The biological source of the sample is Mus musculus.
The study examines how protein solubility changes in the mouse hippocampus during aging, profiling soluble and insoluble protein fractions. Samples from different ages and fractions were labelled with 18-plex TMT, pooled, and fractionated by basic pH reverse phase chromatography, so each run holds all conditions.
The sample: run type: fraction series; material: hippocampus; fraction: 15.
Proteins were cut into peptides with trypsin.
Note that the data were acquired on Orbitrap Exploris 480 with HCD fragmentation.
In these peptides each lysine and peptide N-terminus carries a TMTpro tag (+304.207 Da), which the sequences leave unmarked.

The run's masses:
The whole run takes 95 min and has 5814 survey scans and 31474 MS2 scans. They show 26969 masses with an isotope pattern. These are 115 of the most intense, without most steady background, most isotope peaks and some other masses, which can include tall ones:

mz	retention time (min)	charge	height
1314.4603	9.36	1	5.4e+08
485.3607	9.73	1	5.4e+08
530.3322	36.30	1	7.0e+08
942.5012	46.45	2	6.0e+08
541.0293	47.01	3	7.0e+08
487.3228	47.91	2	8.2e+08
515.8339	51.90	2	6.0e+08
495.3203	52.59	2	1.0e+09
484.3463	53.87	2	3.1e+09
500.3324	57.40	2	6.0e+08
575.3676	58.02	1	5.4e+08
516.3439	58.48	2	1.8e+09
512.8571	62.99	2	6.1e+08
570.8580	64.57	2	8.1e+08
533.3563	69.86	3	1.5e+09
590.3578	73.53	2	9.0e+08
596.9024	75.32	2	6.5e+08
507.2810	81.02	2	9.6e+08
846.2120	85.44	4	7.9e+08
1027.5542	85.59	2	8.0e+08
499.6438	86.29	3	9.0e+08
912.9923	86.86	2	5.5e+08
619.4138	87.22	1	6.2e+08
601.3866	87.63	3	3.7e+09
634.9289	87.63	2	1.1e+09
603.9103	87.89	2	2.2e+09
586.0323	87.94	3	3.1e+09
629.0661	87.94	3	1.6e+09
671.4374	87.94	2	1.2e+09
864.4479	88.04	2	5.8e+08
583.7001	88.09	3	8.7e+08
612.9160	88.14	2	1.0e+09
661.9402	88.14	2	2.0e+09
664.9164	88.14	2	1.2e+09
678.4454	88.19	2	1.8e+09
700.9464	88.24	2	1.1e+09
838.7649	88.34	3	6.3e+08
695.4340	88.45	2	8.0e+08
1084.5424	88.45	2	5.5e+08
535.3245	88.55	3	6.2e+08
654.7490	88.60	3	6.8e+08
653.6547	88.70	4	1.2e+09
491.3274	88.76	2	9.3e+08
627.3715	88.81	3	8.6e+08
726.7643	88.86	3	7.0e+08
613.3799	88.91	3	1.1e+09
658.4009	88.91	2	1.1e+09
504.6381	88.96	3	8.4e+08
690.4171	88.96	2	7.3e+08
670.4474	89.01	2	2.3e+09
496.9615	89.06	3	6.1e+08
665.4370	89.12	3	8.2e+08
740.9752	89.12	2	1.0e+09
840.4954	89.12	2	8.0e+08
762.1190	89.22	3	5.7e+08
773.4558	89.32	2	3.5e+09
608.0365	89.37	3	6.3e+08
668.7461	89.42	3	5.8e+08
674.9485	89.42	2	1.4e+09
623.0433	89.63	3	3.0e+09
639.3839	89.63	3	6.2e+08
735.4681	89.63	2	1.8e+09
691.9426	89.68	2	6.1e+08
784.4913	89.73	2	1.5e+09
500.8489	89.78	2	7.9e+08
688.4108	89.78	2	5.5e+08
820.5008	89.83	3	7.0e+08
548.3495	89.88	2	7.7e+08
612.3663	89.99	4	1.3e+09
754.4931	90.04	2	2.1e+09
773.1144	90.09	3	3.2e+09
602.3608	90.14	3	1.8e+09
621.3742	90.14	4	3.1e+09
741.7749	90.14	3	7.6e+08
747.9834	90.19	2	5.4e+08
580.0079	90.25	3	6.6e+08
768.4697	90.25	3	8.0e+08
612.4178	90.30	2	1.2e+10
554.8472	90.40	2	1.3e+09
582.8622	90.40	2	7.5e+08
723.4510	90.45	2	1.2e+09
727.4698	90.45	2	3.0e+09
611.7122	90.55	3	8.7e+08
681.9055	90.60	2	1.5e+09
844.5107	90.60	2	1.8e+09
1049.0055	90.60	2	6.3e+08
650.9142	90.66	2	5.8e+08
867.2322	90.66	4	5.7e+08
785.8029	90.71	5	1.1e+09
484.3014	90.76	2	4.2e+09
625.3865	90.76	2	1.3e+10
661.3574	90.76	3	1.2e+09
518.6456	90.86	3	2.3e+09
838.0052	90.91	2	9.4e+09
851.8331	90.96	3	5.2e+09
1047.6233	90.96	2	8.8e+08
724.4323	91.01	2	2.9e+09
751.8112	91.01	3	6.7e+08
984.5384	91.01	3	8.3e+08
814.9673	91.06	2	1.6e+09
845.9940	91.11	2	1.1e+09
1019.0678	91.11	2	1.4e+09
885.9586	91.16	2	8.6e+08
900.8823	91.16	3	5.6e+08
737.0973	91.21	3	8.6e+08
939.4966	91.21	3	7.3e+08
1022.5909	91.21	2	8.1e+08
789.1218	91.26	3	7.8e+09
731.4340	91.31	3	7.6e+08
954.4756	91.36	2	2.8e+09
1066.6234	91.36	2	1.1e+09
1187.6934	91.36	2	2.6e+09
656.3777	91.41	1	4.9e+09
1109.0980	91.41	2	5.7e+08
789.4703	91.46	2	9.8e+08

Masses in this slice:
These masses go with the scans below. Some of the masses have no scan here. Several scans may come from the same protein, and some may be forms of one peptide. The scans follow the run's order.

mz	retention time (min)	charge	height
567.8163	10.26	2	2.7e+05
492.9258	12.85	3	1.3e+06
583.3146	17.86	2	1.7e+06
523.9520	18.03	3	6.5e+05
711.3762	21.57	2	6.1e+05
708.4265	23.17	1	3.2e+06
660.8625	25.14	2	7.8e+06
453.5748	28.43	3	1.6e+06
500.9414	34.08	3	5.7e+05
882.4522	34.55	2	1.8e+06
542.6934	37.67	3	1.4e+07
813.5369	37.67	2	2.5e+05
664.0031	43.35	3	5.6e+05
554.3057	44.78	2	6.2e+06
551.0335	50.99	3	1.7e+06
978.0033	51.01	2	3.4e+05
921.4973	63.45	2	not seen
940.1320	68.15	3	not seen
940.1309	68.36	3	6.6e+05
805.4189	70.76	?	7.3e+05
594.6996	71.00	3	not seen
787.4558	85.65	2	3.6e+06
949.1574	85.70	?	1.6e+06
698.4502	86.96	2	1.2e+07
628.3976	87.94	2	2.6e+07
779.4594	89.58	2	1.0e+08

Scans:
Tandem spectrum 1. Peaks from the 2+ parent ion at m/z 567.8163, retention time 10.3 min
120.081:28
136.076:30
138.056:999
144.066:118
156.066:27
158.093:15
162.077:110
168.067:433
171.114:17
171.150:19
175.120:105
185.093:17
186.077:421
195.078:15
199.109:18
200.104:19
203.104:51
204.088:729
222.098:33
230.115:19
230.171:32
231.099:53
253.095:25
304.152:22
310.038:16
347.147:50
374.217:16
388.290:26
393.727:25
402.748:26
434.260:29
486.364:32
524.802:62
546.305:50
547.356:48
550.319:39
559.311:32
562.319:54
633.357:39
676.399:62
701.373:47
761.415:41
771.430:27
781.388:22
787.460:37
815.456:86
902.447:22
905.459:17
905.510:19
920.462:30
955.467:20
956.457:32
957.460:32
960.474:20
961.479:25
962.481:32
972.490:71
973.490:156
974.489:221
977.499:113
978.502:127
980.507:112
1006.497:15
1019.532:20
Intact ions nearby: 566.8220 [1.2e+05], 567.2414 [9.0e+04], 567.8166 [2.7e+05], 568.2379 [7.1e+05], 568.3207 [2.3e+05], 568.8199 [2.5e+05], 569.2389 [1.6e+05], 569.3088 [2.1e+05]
Best candidate: EQAQQAR
Probability: 90%
Explained peaks:
mz,ion
175.120,y1
374.217,y3
701.373,y6
434.260,b1
562.319,b2
633.357,b3
761.415,b4
158.093,y1-NH3

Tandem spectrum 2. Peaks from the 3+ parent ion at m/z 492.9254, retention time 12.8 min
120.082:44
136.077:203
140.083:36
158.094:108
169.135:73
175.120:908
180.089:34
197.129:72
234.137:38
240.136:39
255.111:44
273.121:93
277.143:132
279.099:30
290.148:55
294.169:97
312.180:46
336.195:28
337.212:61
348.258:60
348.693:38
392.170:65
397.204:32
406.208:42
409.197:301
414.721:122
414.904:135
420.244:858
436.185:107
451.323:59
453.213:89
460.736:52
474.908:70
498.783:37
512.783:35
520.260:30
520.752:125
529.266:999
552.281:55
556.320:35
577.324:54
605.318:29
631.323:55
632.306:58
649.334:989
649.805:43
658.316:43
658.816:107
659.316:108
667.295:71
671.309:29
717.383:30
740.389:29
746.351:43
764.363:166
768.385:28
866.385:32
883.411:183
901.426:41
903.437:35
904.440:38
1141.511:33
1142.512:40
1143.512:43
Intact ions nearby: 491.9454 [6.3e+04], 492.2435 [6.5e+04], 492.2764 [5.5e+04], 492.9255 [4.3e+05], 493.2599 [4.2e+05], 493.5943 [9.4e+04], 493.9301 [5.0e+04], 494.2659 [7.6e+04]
Best candidate: DHRDPVYDR
Probability: 99%
Explained peaks:
mz,ion
175.120,y1
290.148,y2
453.213,y3
552.281,y4
649.334,y5
764.363,y6
460.736,y7(2+)
529.266,y8(2+)
420.244,b1
414.721,b4(2+)
512.783,b6(2+)
158.094,y1-NH3
273.121,y2-NH3
436.185,y3-NH3
631.323,y5-H2O
632.306,y5-NH3
746.351,y6-H2O
903.437,y7-NH3
520.260,y8-H2O(2+)
520.752,y8-NH3(2+)
348.693,b3-NH3(2+)
406.208,b4-NH3(2+)
169.135,int. PV-CO
197.129,int. PV
279.099,int. YD
294.169,int. HR
409.197,int. HRD
136.077,Y immonium
904.440,y7-NH3 13C

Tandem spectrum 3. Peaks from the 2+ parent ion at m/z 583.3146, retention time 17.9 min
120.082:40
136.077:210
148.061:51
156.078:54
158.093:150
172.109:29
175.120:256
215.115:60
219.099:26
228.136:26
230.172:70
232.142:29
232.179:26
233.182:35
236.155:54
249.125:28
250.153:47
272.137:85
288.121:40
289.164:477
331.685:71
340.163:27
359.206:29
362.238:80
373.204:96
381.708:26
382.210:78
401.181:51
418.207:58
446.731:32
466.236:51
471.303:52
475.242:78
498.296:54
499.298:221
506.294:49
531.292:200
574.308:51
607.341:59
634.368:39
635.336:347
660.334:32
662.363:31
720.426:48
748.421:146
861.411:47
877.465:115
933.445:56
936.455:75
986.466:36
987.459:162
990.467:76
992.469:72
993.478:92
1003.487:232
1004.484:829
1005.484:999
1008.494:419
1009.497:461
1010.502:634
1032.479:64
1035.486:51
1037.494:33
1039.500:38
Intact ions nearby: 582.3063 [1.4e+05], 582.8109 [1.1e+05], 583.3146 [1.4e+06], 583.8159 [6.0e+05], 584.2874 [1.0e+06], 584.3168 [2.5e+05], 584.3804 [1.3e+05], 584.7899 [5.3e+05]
Best candidate: GGSEIEGGR
Probability: 99%
Explained peaks:
mz,ion
175.120,y1
232.142,y2
289.164,y3
418.207,y4
531.292,y5
660.334,y6
362.238,b1
506.294,b3
635.336,b4
748.421,b5
877.465,b6
158.093,y1-NH3
215.115,y2-NH3
272.137,y3-NH3
401.181,y4-NH3
607.341,a4
720.426,a5
574.308,precursor-H2O(2+)

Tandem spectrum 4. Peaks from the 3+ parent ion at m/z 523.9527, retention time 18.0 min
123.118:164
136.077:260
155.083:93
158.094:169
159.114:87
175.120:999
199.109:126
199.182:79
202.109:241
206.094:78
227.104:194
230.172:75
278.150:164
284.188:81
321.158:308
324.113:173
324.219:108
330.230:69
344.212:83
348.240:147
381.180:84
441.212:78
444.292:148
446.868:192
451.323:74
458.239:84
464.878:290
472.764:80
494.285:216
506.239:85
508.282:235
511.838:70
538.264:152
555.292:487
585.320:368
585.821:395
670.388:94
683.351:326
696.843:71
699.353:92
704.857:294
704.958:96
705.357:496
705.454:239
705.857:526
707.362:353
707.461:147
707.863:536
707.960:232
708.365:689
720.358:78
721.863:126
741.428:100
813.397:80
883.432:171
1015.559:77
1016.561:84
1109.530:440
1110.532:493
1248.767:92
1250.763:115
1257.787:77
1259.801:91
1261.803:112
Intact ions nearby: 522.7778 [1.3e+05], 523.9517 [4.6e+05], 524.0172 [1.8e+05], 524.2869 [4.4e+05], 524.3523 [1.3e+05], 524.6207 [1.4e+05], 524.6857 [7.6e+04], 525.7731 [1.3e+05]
Best candidate: RPEAEGAPGPER
Probability: 99%
Explained peaks:
mz,ion
175.120,y1
458.239,y4
555.292,y5
278.150,y5(2+)
683.351,y7
883.432,y9
1109.530,y11
344.212,b3(2+)
472.764,b6(2+)
1015.559,b7
508.282,b7(2+)
585.320,b9(2+)
158.094,y1-NH3
441.212,y4-NH3
538.264,y5-NH3
670.388,b3-NH3
741.428,b4-NH3
381.180,int. PGPE
585.821,b9(2+) 13C
1016.561,b7 13C
1110.532,y11 13C

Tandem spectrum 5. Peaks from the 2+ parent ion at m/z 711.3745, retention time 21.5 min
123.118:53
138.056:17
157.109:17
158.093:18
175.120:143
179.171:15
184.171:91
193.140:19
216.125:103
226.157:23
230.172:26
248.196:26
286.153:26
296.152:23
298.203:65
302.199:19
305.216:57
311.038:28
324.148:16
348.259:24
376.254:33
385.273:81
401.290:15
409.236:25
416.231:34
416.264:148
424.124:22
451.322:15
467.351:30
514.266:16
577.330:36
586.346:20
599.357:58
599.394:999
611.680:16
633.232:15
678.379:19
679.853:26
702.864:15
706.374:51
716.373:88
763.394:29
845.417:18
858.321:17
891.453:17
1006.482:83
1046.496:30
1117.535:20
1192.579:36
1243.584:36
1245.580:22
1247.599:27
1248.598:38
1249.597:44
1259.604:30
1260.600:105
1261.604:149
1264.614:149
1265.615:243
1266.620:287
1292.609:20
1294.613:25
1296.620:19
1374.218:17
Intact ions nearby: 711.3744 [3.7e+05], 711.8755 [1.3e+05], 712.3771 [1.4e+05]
Best candidate: ASNEGQDLQR
Probability: 99%
Explained peaks:
mz,ion
175.120,y1
416.264,y3
716.373,y6
845.417,y7
1046.496,y9
376.254,b1
577.330,b3
706.374,b4
763.394,b5
891.453,b6
1006.482,b7
157.109,y1-H2O
158.093,y1-NH3
286.153,y2-NH3
514.266,y4-NH3
348.259,a1
678.379,a4
702.864,precursor-NH3(2+)
305.216,tag ion

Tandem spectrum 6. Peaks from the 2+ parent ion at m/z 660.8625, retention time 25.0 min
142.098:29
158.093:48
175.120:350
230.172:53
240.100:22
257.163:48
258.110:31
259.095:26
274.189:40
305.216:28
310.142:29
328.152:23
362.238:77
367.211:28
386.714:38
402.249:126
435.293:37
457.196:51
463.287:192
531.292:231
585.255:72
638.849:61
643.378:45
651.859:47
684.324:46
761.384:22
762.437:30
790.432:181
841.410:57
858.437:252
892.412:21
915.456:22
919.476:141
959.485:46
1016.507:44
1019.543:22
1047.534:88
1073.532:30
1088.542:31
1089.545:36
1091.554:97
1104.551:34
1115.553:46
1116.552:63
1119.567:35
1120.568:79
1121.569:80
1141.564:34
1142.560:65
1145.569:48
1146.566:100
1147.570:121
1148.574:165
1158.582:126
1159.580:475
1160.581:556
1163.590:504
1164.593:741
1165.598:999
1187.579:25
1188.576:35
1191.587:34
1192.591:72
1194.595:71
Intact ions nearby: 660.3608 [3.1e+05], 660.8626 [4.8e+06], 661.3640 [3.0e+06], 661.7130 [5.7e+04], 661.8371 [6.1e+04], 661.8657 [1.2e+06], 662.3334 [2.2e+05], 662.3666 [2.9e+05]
Best candidate: GTPTEEQVR
Probability: 99%
Explained peaks:
mz,ion
175.120,y1
274.189,y2
402.249,y3
531.292,y4
761.384,y6
858.437,y7
959.485,y8
362.238,b1
463.287,b2
790.432,b5
919.476,b6
1047.534,b7
158.093,y1-NH3
257.163,y2-NH3
841.410,y7-NH3
643.378,b4-H2O
435.293,a2
762.437,a5
1019.543,a7
651.859,precursor-H2O(2+)
310.142,int. PTE-H2O
328.152,int. PTE
457.196,int. PTEE
585.255,int. PTEEQ
684.324,int. PTEEQV
305.216,tag ion

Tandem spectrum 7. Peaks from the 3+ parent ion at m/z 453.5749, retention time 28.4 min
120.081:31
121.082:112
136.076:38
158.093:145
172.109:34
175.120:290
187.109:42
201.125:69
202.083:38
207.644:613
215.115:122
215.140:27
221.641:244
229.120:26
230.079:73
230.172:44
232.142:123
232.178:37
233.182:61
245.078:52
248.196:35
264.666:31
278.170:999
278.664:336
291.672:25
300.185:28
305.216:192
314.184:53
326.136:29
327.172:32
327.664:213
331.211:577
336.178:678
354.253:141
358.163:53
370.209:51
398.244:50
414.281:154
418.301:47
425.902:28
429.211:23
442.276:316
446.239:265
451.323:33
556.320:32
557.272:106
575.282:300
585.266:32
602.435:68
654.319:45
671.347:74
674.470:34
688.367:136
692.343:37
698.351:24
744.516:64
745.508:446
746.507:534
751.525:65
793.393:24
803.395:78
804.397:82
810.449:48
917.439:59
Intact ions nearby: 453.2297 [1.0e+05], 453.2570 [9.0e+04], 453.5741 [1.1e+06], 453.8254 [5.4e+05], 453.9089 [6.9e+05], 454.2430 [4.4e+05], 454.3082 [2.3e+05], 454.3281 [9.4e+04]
Best candidate: HNDLEDVGR
Probability: 99%
Explained peaks:
mz,ion
175.120,y1
232.142,y2
331.211,y3
446.239,y4
575.282,y5
688.367,y6
803.395,y7
917.439,y8
442.276,b1
221.641,b1(2+)
556.320,b2
278.664,b2(2+)
671.347,b3
336.178,b3(2+)
158.093,y1-NH3
215.115,y2-NH3
314.184,y3-NH3
429.211,y4-NH3
557.272,y5-H2O
654.319,b3-NH3
327.172,b3-H2O(2+)
327.664,b3-NH3(2+)
414.281,a1
201.125,int. DL-CO
202.083,int. ND-CO
229.120,int. DL
230.079,int. ND
245.078,int. ED
358.163,int. DLE
305.216,tag ion

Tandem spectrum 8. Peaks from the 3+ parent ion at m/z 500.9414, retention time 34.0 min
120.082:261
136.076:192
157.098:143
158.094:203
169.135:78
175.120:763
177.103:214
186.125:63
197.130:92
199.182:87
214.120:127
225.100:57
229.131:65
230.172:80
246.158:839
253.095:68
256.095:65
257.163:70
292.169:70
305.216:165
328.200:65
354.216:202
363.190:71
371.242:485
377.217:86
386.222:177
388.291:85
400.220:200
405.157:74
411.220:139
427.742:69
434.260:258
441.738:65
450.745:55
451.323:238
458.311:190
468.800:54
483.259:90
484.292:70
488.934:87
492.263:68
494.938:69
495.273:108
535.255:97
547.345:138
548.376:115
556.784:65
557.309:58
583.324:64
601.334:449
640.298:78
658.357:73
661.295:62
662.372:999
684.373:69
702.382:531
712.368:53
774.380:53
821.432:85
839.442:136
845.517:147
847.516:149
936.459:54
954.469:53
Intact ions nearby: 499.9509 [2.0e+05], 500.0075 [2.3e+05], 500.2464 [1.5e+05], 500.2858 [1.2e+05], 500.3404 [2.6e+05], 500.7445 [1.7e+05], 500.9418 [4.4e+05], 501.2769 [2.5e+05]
Best candidate: ELDHTTEPVR
Probability: 99%
Explained peaks:
mz,ion
175.120,y1
371.242,y3
186.125,y3(2+)
601.334,y5
702.382,y6
839.442,y7
954.469,y8
434.260,b1
547.345,b2
662.372,b3
400.220,b4(2+)
450.745,b5(2+)
158.094,y1-NH3
257.163,y2-NH3
354.216,y3-NH3
483.259,y4-NH3
583.324,y5-H2O
292.169,y5-H2O(2+)
684.373,y6-H2O
821.432,y7-H2O
411.220,y7-H2O(2+)
936.459,y8-H2O
441.738,b5-H2O(2+)
492.263,b6-H2O(2+)
556.784,b7-H2O(2+)
494.938,precursor-H2O(3+)
169.135,int. PV-CO
197.130,int. PV
225.100,int. DH-CO
253.095,int. DH
305.216,tag ion
495.273,precursor-H2O(3+) 13C

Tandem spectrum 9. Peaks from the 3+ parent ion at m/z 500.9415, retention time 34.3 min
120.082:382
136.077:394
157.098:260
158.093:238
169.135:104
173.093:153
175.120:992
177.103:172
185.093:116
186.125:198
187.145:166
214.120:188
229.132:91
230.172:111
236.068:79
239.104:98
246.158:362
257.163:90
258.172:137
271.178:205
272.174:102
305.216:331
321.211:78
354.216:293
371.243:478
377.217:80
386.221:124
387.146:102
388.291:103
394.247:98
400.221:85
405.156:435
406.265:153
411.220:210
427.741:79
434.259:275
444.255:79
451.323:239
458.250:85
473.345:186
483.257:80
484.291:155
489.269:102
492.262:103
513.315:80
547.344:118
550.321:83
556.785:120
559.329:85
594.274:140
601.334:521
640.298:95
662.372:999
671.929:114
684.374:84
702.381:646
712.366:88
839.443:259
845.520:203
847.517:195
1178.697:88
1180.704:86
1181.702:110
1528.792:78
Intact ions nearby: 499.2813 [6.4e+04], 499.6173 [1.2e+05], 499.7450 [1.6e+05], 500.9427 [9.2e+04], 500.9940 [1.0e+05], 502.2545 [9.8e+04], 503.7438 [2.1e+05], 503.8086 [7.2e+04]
The same precursor as scan 8 and at about the same time. Shared peaks include scan 8's b3, b4(2+), y1, y3, y3(2+), y5, y6 and y7.
Best candidate: ELDHTTEPVR
Probability: 99%
Explained peaks:
mz,ion
175.120,y1
371.243,y3
186.125,y3(2+)
601.334,y5
702.381,y6
839.443,y7
434.259,b1
547.344,b2
662.372,b3
400.221,b4(2+)
158.093,y1-NH3
257.163,y2-NH3
354.216,y3-NH3
483.257,y4-NH3
684.374,y6-H2O
411.220,y7-H2O(2+)
492.262,b6-H2O(2+)
556.785,b7-H2O(2+)
406.265,a1
305.216,tag ion

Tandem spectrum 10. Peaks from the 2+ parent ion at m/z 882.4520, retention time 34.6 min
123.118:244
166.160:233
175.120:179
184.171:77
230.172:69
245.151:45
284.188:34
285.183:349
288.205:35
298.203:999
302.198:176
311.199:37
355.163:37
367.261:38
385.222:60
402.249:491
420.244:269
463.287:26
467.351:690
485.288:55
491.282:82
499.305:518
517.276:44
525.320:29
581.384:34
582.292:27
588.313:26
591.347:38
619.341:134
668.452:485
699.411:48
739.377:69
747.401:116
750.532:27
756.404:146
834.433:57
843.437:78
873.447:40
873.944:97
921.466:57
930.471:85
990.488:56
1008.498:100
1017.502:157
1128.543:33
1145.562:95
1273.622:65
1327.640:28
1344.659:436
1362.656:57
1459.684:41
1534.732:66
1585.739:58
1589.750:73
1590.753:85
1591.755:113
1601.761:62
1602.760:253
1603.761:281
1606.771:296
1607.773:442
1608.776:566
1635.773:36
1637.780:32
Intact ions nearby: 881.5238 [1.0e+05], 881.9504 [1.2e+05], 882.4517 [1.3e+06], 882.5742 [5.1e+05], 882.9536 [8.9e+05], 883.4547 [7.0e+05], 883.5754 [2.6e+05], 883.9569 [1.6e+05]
Best candidate: DAQQSSSPAADNLR
Probability: 99%
Explained peaks:
mz,ion
175.120,y1
288.205,y2
402.249,y3
517.276,y4
588.313,y5
756.404,y7
843.437,y8
930.471,y9
1017.502,y10
1145.562,y11
1273.622,y12
1344.659,y13
420.244,b1
491.282,b2
619.341,b3
747.401,b4
834.433,b5
921.466,b6
1008.498,b7
1362.656,b11
385.222,y3-NH3
739.377,y7-NH3
1128.543,y11-NH3
1327.640,y13-NH3
990.488,b7-H2O
1459.684,b12-NH3
463.287,a2
591.347,a3
873.447,precursor-H2O(2+)
873.944,precursor-NH3(2+)
355.163,int. PAAD
582.292,int. PAADNL

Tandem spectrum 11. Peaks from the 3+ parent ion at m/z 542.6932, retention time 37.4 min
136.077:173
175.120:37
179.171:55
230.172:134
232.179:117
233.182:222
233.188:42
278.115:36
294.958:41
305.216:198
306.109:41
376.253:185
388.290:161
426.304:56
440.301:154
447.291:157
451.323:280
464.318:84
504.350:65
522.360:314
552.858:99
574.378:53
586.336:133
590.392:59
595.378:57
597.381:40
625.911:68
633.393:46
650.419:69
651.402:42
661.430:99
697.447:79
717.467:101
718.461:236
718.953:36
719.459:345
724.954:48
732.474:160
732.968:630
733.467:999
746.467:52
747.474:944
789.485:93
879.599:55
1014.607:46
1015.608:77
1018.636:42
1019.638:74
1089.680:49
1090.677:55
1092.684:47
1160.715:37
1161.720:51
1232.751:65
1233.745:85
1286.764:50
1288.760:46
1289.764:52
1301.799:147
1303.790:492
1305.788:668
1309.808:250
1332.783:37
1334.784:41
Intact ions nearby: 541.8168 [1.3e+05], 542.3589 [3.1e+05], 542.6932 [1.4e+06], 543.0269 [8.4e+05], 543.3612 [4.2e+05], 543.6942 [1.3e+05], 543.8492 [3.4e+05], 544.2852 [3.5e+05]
Best candidate: AAKPQAK
Probability: 99%
Explained peaks:
mz,ion
451.323,y1
522.360,y2
650.419,y3
747.474,y4
590.392,y5(2+)
625.911,y6(2+)
376.253,b1
447.291,b2
879.599,b3
440.301,b3(2+)
552.858,b5(2+)
504.350,y2-H2O
633.393,y3-NH3
305.216,tag ion

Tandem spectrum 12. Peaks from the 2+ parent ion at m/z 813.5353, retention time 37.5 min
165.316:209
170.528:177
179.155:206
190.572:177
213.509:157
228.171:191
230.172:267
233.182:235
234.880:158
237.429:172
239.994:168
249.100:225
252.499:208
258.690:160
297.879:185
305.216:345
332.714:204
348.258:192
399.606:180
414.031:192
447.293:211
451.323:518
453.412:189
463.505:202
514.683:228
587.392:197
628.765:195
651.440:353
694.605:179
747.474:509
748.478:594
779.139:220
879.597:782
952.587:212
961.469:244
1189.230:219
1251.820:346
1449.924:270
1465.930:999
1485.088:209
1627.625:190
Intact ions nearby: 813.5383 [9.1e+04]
Same neutral mass as scan 11, in a different charge state and at about the same time. Shared peaks include that scan's b2, b3, y1 and y4.
Best candidate: AAKPQAK
Probability: 60%
Other possibilities: something unlisted [40%]
Explained peaks:
mz,ion
451.323,y1
747.474,y4
447.293,b2
879.597,b3
348.258,a1
305.216,tag ion

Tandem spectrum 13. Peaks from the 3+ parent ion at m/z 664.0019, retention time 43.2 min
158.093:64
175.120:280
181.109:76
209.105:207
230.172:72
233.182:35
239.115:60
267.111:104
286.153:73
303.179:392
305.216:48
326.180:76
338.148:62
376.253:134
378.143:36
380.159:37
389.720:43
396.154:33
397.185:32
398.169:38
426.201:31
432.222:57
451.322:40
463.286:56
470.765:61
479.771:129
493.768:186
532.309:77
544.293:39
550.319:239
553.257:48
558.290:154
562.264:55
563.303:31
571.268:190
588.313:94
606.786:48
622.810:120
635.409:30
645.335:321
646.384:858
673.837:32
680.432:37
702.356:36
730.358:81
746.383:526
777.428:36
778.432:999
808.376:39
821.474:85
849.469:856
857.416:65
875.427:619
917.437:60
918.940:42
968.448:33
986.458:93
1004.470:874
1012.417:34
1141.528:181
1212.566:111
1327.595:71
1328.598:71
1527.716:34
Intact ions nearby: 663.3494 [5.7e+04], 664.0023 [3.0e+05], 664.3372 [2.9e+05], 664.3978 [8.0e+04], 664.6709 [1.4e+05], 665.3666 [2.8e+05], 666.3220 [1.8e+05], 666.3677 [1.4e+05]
Best candidate: ASSLDAHEETGGVEQR
Probability: 99%
Explained peaks:
mz,ion
175.120,y1
303.179,y2
432.222,y3
588.313,y5
645.335,y6
746.383,y7
875.427,y8
1004.470,y9
1141.528,y10
571.268,y10(2+)
1212.566,y11
606.786,y11(2+)
1327.595,y12
1527.716,y14
376.253,b1
463.286,b2
550.319,b3
778.432,b5
849.469,b6
493.768,b7(2+)
558.290,b8(2+)
622.810,b9(2+)
730.358,b12(2+)
158.093,y1-NH3
286.153,y2-NH3
857.416,y8-H2O
986.458,y9-H2O
562.264,y10-H2O(2+)
532.309,b3-H2O
821.474,a6
181.109,int. AH-CO
209.105,int. AH
239.115,int. HE-CO
267.111,int. HE
338.148,int. AHE
378.143,int. HEE-H2O
396.154,int. HEE
305.216,tag ion
1328.598,y12 13C

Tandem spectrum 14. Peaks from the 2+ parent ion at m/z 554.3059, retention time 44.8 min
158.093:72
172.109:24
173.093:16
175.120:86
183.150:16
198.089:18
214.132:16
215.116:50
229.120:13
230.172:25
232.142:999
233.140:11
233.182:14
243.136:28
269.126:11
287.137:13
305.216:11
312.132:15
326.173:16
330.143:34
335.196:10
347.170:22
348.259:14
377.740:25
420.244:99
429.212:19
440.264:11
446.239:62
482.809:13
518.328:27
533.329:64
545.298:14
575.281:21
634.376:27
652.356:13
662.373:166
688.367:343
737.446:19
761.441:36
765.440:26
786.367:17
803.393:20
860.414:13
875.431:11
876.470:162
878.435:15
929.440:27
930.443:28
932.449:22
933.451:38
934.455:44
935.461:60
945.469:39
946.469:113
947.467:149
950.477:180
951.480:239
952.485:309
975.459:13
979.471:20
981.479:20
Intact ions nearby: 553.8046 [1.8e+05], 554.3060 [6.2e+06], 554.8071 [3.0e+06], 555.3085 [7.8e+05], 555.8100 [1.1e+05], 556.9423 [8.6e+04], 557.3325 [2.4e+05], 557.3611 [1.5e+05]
Best candidate: DLEVDGR
Probability: 99%
Explained peaks:
mz,ion
175.120,y1
232.142,y2
347.170,y3
446.239,y4
575.281,y5
688.367,y6
420.244,b1
533.329,b2
662.373,b3
761.441,b4
876.470,b5
158.093,y1-NH3
214.132,y2-H2O
215.116,y2-NH3
330.143,y3-NH3
429.212,y4-NH3
634.376,a3
545.298,precursor-H2O(2+)
229.120,int. EV
243.136,int. LE
305.216,tag ion

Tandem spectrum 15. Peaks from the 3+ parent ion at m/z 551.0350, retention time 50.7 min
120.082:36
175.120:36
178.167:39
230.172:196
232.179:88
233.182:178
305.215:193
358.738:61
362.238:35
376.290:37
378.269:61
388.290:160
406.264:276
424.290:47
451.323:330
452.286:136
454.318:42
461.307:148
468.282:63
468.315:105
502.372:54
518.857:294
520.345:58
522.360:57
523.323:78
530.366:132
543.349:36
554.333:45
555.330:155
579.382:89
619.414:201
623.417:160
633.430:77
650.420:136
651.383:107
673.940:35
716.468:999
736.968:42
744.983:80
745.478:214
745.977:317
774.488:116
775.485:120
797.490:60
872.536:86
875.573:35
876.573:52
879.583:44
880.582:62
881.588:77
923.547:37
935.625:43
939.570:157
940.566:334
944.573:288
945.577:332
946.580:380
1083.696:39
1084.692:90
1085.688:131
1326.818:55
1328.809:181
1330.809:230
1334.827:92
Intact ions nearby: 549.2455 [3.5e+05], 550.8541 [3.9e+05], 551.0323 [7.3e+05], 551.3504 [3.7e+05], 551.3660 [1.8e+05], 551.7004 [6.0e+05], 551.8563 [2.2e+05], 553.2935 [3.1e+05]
Best candidate: TPKPPAK
Probability: 98%
Explained peaks:
mz,ion
451.323,y1
522.360,y2
619.414,y3
716.468,y4
358.738,y4(2+)
623.417,y6(2+)
406.264,b1
935.625,b3
468.315,b3(2+)
378.269,a1
305.215,tag ion

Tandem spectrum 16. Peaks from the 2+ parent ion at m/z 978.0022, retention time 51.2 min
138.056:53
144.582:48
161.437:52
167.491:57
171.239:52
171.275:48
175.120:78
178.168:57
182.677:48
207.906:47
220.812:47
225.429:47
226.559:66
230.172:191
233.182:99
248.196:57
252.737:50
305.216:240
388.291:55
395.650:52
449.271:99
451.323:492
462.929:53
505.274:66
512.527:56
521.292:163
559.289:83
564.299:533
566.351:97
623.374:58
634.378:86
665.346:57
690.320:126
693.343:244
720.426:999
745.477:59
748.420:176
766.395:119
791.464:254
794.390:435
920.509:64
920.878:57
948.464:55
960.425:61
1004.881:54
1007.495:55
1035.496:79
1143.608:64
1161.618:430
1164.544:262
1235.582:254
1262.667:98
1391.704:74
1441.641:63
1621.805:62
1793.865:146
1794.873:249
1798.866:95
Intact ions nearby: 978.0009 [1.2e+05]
Best candidate: SGDETPGSEAPGDK
Probability: 99%
Explained peaks:
mz,ion
451.323,y1
566.351,y2
623.374,y3
720.426,y4
791.464,y5
920.509,y6
1161.618,y9
1262.667,y10
1391.704,y11
449.271,b2
564.299,b3
693.343,b4
794.390,b5
948.464,b7
1035.496,b8
1164.544,b9
1235.582,b10
1143.608,y9-H2O
665.346,a4
766.395,a5
305.216,tag ion

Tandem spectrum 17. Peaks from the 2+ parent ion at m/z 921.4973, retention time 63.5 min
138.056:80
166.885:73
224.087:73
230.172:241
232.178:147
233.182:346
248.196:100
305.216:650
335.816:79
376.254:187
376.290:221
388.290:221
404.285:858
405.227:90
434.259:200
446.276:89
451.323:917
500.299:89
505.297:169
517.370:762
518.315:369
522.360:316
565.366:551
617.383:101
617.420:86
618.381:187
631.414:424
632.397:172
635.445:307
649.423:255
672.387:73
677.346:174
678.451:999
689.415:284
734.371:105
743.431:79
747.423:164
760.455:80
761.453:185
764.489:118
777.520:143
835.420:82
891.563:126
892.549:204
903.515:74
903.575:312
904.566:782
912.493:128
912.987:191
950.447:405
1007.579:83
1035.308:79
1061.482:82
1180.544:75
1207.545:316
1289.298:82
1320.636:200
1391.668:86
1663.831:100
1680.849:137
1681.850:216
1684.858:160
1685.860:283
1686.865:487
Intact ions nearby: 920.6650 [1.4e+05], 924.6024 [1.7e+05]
Best candidate: EENGTDQELAK
Probability: 99%
Explained peaks:
mz,ion
451.323,y1
522.360,y2
635.445,y3
764.489,y4
892.549,y5
1007.579,y6
434.259,b1
677.346,b3
734.371,b4
835.420,b5
950.447,b6
1207.545,b8
1320.636,b9
1391.668,b10
1061.482,b7-NH3
912.493,precursor-H2O(2+)
912.987,precursor-NH3(2+)
305.216,tag ion

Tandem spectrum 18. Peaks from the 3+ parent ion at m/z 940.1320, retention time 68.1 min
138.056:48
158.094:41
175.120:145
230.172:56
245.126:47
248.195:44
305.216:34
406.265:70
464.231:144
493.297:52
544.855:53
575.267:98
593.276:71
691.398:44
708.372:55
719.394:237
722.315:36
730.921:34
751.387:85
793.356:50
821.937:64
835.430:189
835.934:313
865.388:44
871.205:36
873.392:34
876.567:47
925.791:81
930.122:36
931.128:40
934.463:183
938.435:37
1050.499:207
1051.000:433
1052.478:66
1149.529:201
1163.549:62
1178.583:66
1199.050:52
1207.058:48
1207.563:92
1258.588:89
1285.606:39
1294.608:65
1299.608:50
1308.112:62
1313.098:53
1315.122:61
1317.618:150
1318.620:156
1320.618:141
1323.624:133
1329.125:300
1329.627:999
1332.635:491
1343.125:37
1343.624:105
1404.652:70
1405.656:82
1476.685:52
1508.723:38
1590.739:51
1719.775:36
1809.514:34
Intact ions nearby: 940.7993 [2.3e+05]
Best candidate: TSPEPQRENASPAPGTTAEEAMSR
Probability: 99%
Explained peaks:
mz,ion
175.120,y1
464.231,y4
593.276,y5
722.315,y6
793.356,y7
1052.478,y10
1149.529,y11
575.267,y11(2+)
1317.618,y13
1404.652,y14
1050.499,y20(2+)
1163.549,y22(2+)
1207.058,y23(2+)
406.265,b1
493.297,b2
719.394,b4
751.387,b11(2+)
835.430,b13(2+)
158.094,y1-NH3
245.126,y2-NH3
1299.608,y13-H2O
691.398,a4
934.463,precursor-NH3(3+)
305.216,tag ion
835.934,b13(2+) 13C
1051.000,y20(2+) 13C
1207.563,y23(2+) 13C
1318.620,y13 13C
1405.656,y14 13C

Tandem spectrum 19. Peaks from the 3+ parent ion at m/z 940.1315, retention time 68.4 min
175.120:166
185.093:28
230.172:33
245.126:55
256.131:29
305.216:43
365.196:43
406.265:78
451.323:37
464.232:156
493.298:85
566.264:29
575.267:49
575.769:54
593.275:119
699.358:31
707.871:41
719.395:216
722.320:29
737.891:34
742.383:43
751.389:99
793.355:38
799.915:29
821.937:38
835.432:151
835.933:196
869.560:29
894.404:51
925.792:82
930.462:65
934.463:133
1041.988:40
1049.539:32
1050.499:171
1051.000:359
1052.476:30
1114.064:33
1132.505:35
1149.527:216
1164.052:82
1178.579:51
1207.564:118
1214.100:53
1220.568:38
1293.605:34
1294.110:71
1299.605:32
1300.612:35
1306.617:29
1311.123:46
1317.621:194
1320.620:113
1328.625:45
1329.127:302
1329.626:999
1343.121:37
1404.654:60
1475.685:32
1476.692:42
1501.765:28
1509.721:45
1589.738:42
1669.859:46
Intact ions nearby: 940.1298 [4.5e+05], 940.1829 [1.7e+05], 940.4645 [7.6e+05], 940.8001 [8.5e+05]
Same precursor as scan 18 and at about the same time. Recurring here: scan 18's y6, y7, y10, y11, y11(2+), y13, y14 and y20(2+).
Best candidate: TSPEPQRENASPAPGTTAEEAMSR
Probability: 99%
Explained peaks:
mz,ion
175.120,y1
464.232,y4
593.275,y5
722.320,y6
793.355,y7
894.404,y8
1052.476,y10
1149.527,y11
575.267,y11(2+)
1220.568,y12
1317.621,y13
1404.654,y14
1475.685,y15
1589.738,y16
1050.499,y20(2+)
406.265,b1
493.298,b2
719.395,b4
707.871,b10(2+)
1501.765,b11
751.389,b11(2+)
799.915,b12(2+)
1669.859,b13
835.432,b13(2+)
245.126,y2-NH3
1132.505,y11-NH3
566.264,y11-H2O(2+)
1299.605,y13-H2O
1041.988,y20-NH3(2+)
699.358,b10-NH3(2+)
742.383,b11-H2O(2+)
934.463,precursor-NH3(3+)
185.093,int. SP
256.131,int. ASP
305.216,tag ion
575.769,y11(2+) 13C
835.933,b13(2+) 13C
1051.000,y20(2+) 13C
1300.612,y13-H2O 13C
1476.692,y15 13C

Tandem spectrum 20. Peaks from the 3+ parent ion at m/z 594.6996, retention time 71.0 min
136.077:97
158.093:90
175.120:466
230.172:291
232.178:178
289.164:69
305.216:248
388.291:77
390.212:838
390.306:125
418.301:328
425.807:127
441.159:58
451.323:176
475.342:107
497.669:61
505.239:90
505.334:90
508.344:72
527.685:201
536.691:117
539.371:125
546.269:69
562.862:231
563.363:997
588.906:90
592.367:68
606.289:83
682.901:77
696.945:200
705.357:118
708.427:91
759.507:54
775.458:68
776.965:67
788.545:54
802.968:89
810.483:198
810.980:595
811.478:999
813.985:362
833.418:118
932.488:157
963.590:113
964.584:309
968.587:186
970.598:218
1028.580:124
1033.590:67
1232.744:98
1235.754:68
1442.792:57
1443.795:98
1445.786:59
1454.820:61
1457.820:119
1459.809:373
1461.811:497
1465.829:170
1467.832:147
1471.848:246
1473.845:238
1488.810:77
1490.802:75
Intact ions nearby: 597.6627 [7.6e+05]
Best candidate: LKVQVTDTNR
Probability: 99%
Explained peaks:
mz,ion
175.120,y1
289.164,y2
390.212,y3
505.239,y4
606.289,y5
705.357,y6
833.418,y7
932.488,y8
682.901,y9(2+)
418.301,b1
425.807,b2(2+)
475.342,b3(2+)
539.371,b4(2+)
588.906,b5(2+)
696.945,b7(2+)
158.093,y1-NH3
390.306,a1
759.507,int. KVQV
305.216,tag ion

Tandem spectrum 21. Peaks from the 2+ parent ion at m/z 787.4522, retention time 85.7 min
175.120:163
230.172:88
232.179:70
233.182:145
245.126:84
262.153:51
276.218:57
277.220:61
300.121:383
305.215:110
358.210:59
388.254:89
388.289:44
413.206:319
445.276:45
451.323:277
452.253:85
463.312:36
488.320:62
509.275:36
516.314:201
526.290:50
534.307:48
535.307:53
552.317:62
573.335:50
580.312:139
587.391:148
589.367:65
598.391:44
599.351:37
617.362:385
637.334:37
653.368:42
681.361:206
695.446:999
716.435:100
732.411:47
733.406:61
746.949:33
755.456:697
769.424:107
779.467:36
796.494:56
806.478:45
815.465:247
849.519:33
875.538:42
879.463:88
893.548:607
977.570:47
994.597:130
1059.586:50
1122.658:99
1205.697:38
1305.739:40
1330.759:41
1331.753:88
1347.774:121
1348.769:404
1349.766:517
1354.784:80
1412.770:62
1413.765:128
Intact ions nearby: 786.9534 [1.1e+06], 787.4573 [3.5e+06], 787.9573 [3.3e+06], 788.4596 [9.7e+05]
Best candidate: M[+15.9949]GATPTPFK
Probability: 99%
Explained peaks:
mz,ion
451.323,y1
598.391,y2
695.446,y3
796.494,y4
893.548,y5
994.597,y6
1122.658,y8
452.253,b1
509.275,b2
580.312,b3
681.361,b4
879.463,b6
779.467,y4-NH3
875.538,y5-H2O
977.570,y6-NH3
445.276,b2-CH4SO
516.314,b3-CH4SO
617.362,b4-CH4SO
815.465,b6-CH4SO
1059.586,b8-CH4SO
552.317,a3
653.368,a4
755.456,precursor-CH4SO(2+)
305.215,tag ion

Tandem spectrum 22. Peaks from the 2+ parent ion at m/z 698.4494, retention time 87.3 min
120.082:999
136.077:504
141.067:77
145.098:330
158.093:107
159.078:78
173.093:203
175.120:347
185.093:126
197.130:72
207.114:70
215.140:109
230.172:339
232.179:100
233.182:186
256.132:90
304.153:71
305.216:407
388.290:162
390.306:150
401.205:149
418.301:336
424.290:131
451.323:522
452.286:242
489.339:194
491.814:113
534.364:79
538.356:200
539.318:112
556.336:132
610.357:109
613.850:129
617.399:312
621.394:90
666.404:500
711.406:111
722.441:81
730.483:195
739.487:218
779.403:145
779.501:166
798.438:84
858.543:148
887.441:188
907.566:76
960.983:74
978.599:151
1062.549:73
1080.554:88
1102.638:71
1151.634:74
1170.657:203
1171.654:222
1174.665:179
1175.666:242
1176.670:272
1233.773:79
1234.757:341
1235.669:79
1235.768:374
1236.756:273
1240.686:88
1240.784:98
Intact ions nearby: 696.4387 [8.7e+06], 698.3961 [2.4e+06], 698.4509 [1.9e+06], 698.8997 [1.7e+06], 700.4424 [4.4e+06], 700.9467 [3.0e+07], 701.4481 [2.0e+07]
Best candidate: LAQLQSK
Probability: 99%
Explained peaks:
mz,ion
451.323,y1
538.356,y2
779.501,y4
907.566,y5
978.599,y6
418.301,b1
489.339,b2
617.399,b3
730.483,b4
858.543,b5
390.306,a1
305.216,tag ion

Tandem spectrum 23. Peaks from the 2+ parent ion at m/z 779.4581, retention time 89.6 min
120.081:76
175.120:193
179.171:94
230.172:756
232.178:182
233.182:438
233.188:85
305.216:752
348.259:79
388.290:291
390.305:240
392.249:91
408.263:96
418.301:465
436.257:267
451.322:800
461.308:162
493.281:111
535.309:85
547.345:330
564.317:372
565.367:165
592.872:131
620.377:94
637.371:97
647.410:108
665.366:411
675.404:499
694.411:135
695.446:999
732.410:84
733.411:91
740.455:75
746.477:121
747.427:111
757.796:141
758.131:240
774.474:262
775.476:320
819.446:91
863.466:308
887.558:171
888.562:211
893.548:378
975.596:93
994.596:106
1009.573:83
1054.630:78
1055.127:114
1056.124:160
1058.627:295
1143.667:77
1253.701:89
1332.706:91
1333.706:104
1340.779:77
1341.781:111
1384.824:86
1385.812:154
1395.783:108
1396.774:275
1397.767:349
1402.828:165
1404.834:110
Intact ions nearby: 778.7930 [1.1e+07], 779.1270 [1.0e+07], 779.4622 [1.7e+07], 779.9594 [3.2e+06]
Against scan 21, this peptide measures about 15.99 Da lighter. Recurring here: that scan's y1, y3, y5 and y6. Moved by the same mass: scan 21's b1 to 436.257, b2 to 493.281, b3 to 564.317, b4 to 665.366, b6 to 863.466.
Best candidate: MGATPTPFK
Probability: 99%
Explained peaks:
mz,ion
451.322,y1
695.446,y3
893.548,y5
994.596,y6
436.257,b1
493.281,b2
564.317,b3
665.366,b4
863.466,b6
408.263,a1
637.371,a4
120.081,F immonium
305.216,tag ion

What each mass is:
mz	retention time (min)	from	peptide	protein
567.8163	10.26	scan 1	EQAQQAR	Aars2 (or a close relative)
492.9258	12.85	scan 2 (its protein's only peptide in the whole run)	DHRDPVYDR	Ncoa5 (rests on one peptide)
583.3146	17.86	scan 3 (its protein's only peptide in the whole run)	GGSEIEGGR	Clasp1 (or a close relative) (rests on one peptide)
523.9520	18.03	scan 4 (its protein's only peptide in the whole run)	RPEAEGAPGPER	Otud7a (rests on one peptide)
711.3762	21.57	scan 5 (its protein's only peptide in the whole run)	ASNEGQDLQR	Ppip5k1 (rests on one peptide)
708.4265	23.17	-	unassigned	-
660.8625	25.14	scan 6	GTPTEEQVR	Rasal1
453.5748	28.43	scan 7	HNDLEDVGR	Aars2
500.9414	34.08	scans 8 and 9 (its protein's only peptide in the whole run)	ELDHTTEPVR	Tysnd1 (rests on one peptide)
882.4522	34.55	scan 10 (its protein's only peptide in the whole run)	DAQQSSSPAADNLR	Ube4a (rests on one peptide)
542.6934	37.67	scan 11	AAKPQAK	Nolc1
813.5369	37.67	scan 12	AAKPQAK (uncertain)	Nolc1, if the peptide is right
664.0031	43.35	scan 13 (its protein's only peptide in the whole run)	ASSLDAHEETGGVEQR	Ppp4r1 (rests on one peptide)
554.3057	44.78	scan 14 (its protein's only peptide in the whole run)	DLEVDGR	Rab9b (rests on one peptide)
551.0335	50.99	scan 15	TPKPPAK	Nolc1
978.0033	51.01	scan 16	SGDETPGSEAPGDK	Hnrnpul2
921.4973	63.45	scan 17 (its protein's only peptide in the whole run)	EENGTDQELAK	Znfx1 (rests on one peptide)
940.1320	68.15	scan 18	TSPEPQRENASPAPGTTAEEAMSR	Bag6
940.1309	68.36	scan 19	TSPEPQRENASPAPGTTAEEAMSR	Bag6
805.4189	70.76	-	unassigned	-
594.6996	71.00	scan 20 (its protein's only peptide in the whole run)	LKVQVTDTNR	Exoc6 (rests on one peptide)
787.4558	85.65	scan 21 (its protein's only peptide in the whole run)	M[+15.9949]GATPTPFK	Tjp2 (rests on one peptide)
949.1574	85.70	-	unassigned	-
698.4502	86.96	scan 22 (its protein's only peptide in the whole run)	LAQLQSK	Ift140 (rests on one peptide)
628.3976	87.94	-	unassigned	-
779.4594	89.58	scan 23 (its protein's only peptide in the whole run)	MGATPTPFK	Tjp2 (rests on one peptide)

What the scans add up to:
- Scans 1 and 7: 2 peptides of Alanine--tRNA ligase, mitochondrial (Aars2, Q14CH7). These scans cover residues 110-118 and 779-785 of its 980 residues. 1 of the peptides could also come from a close relative.
- Scans 11 and 15: 2 peptides of Nucleolar and coiled-body phosphoprotein 1 (Nolc1, E9Q5C9). These scans cover residues 154-160 and 488-494 of its 702 residues. Scan 12 may belong here too.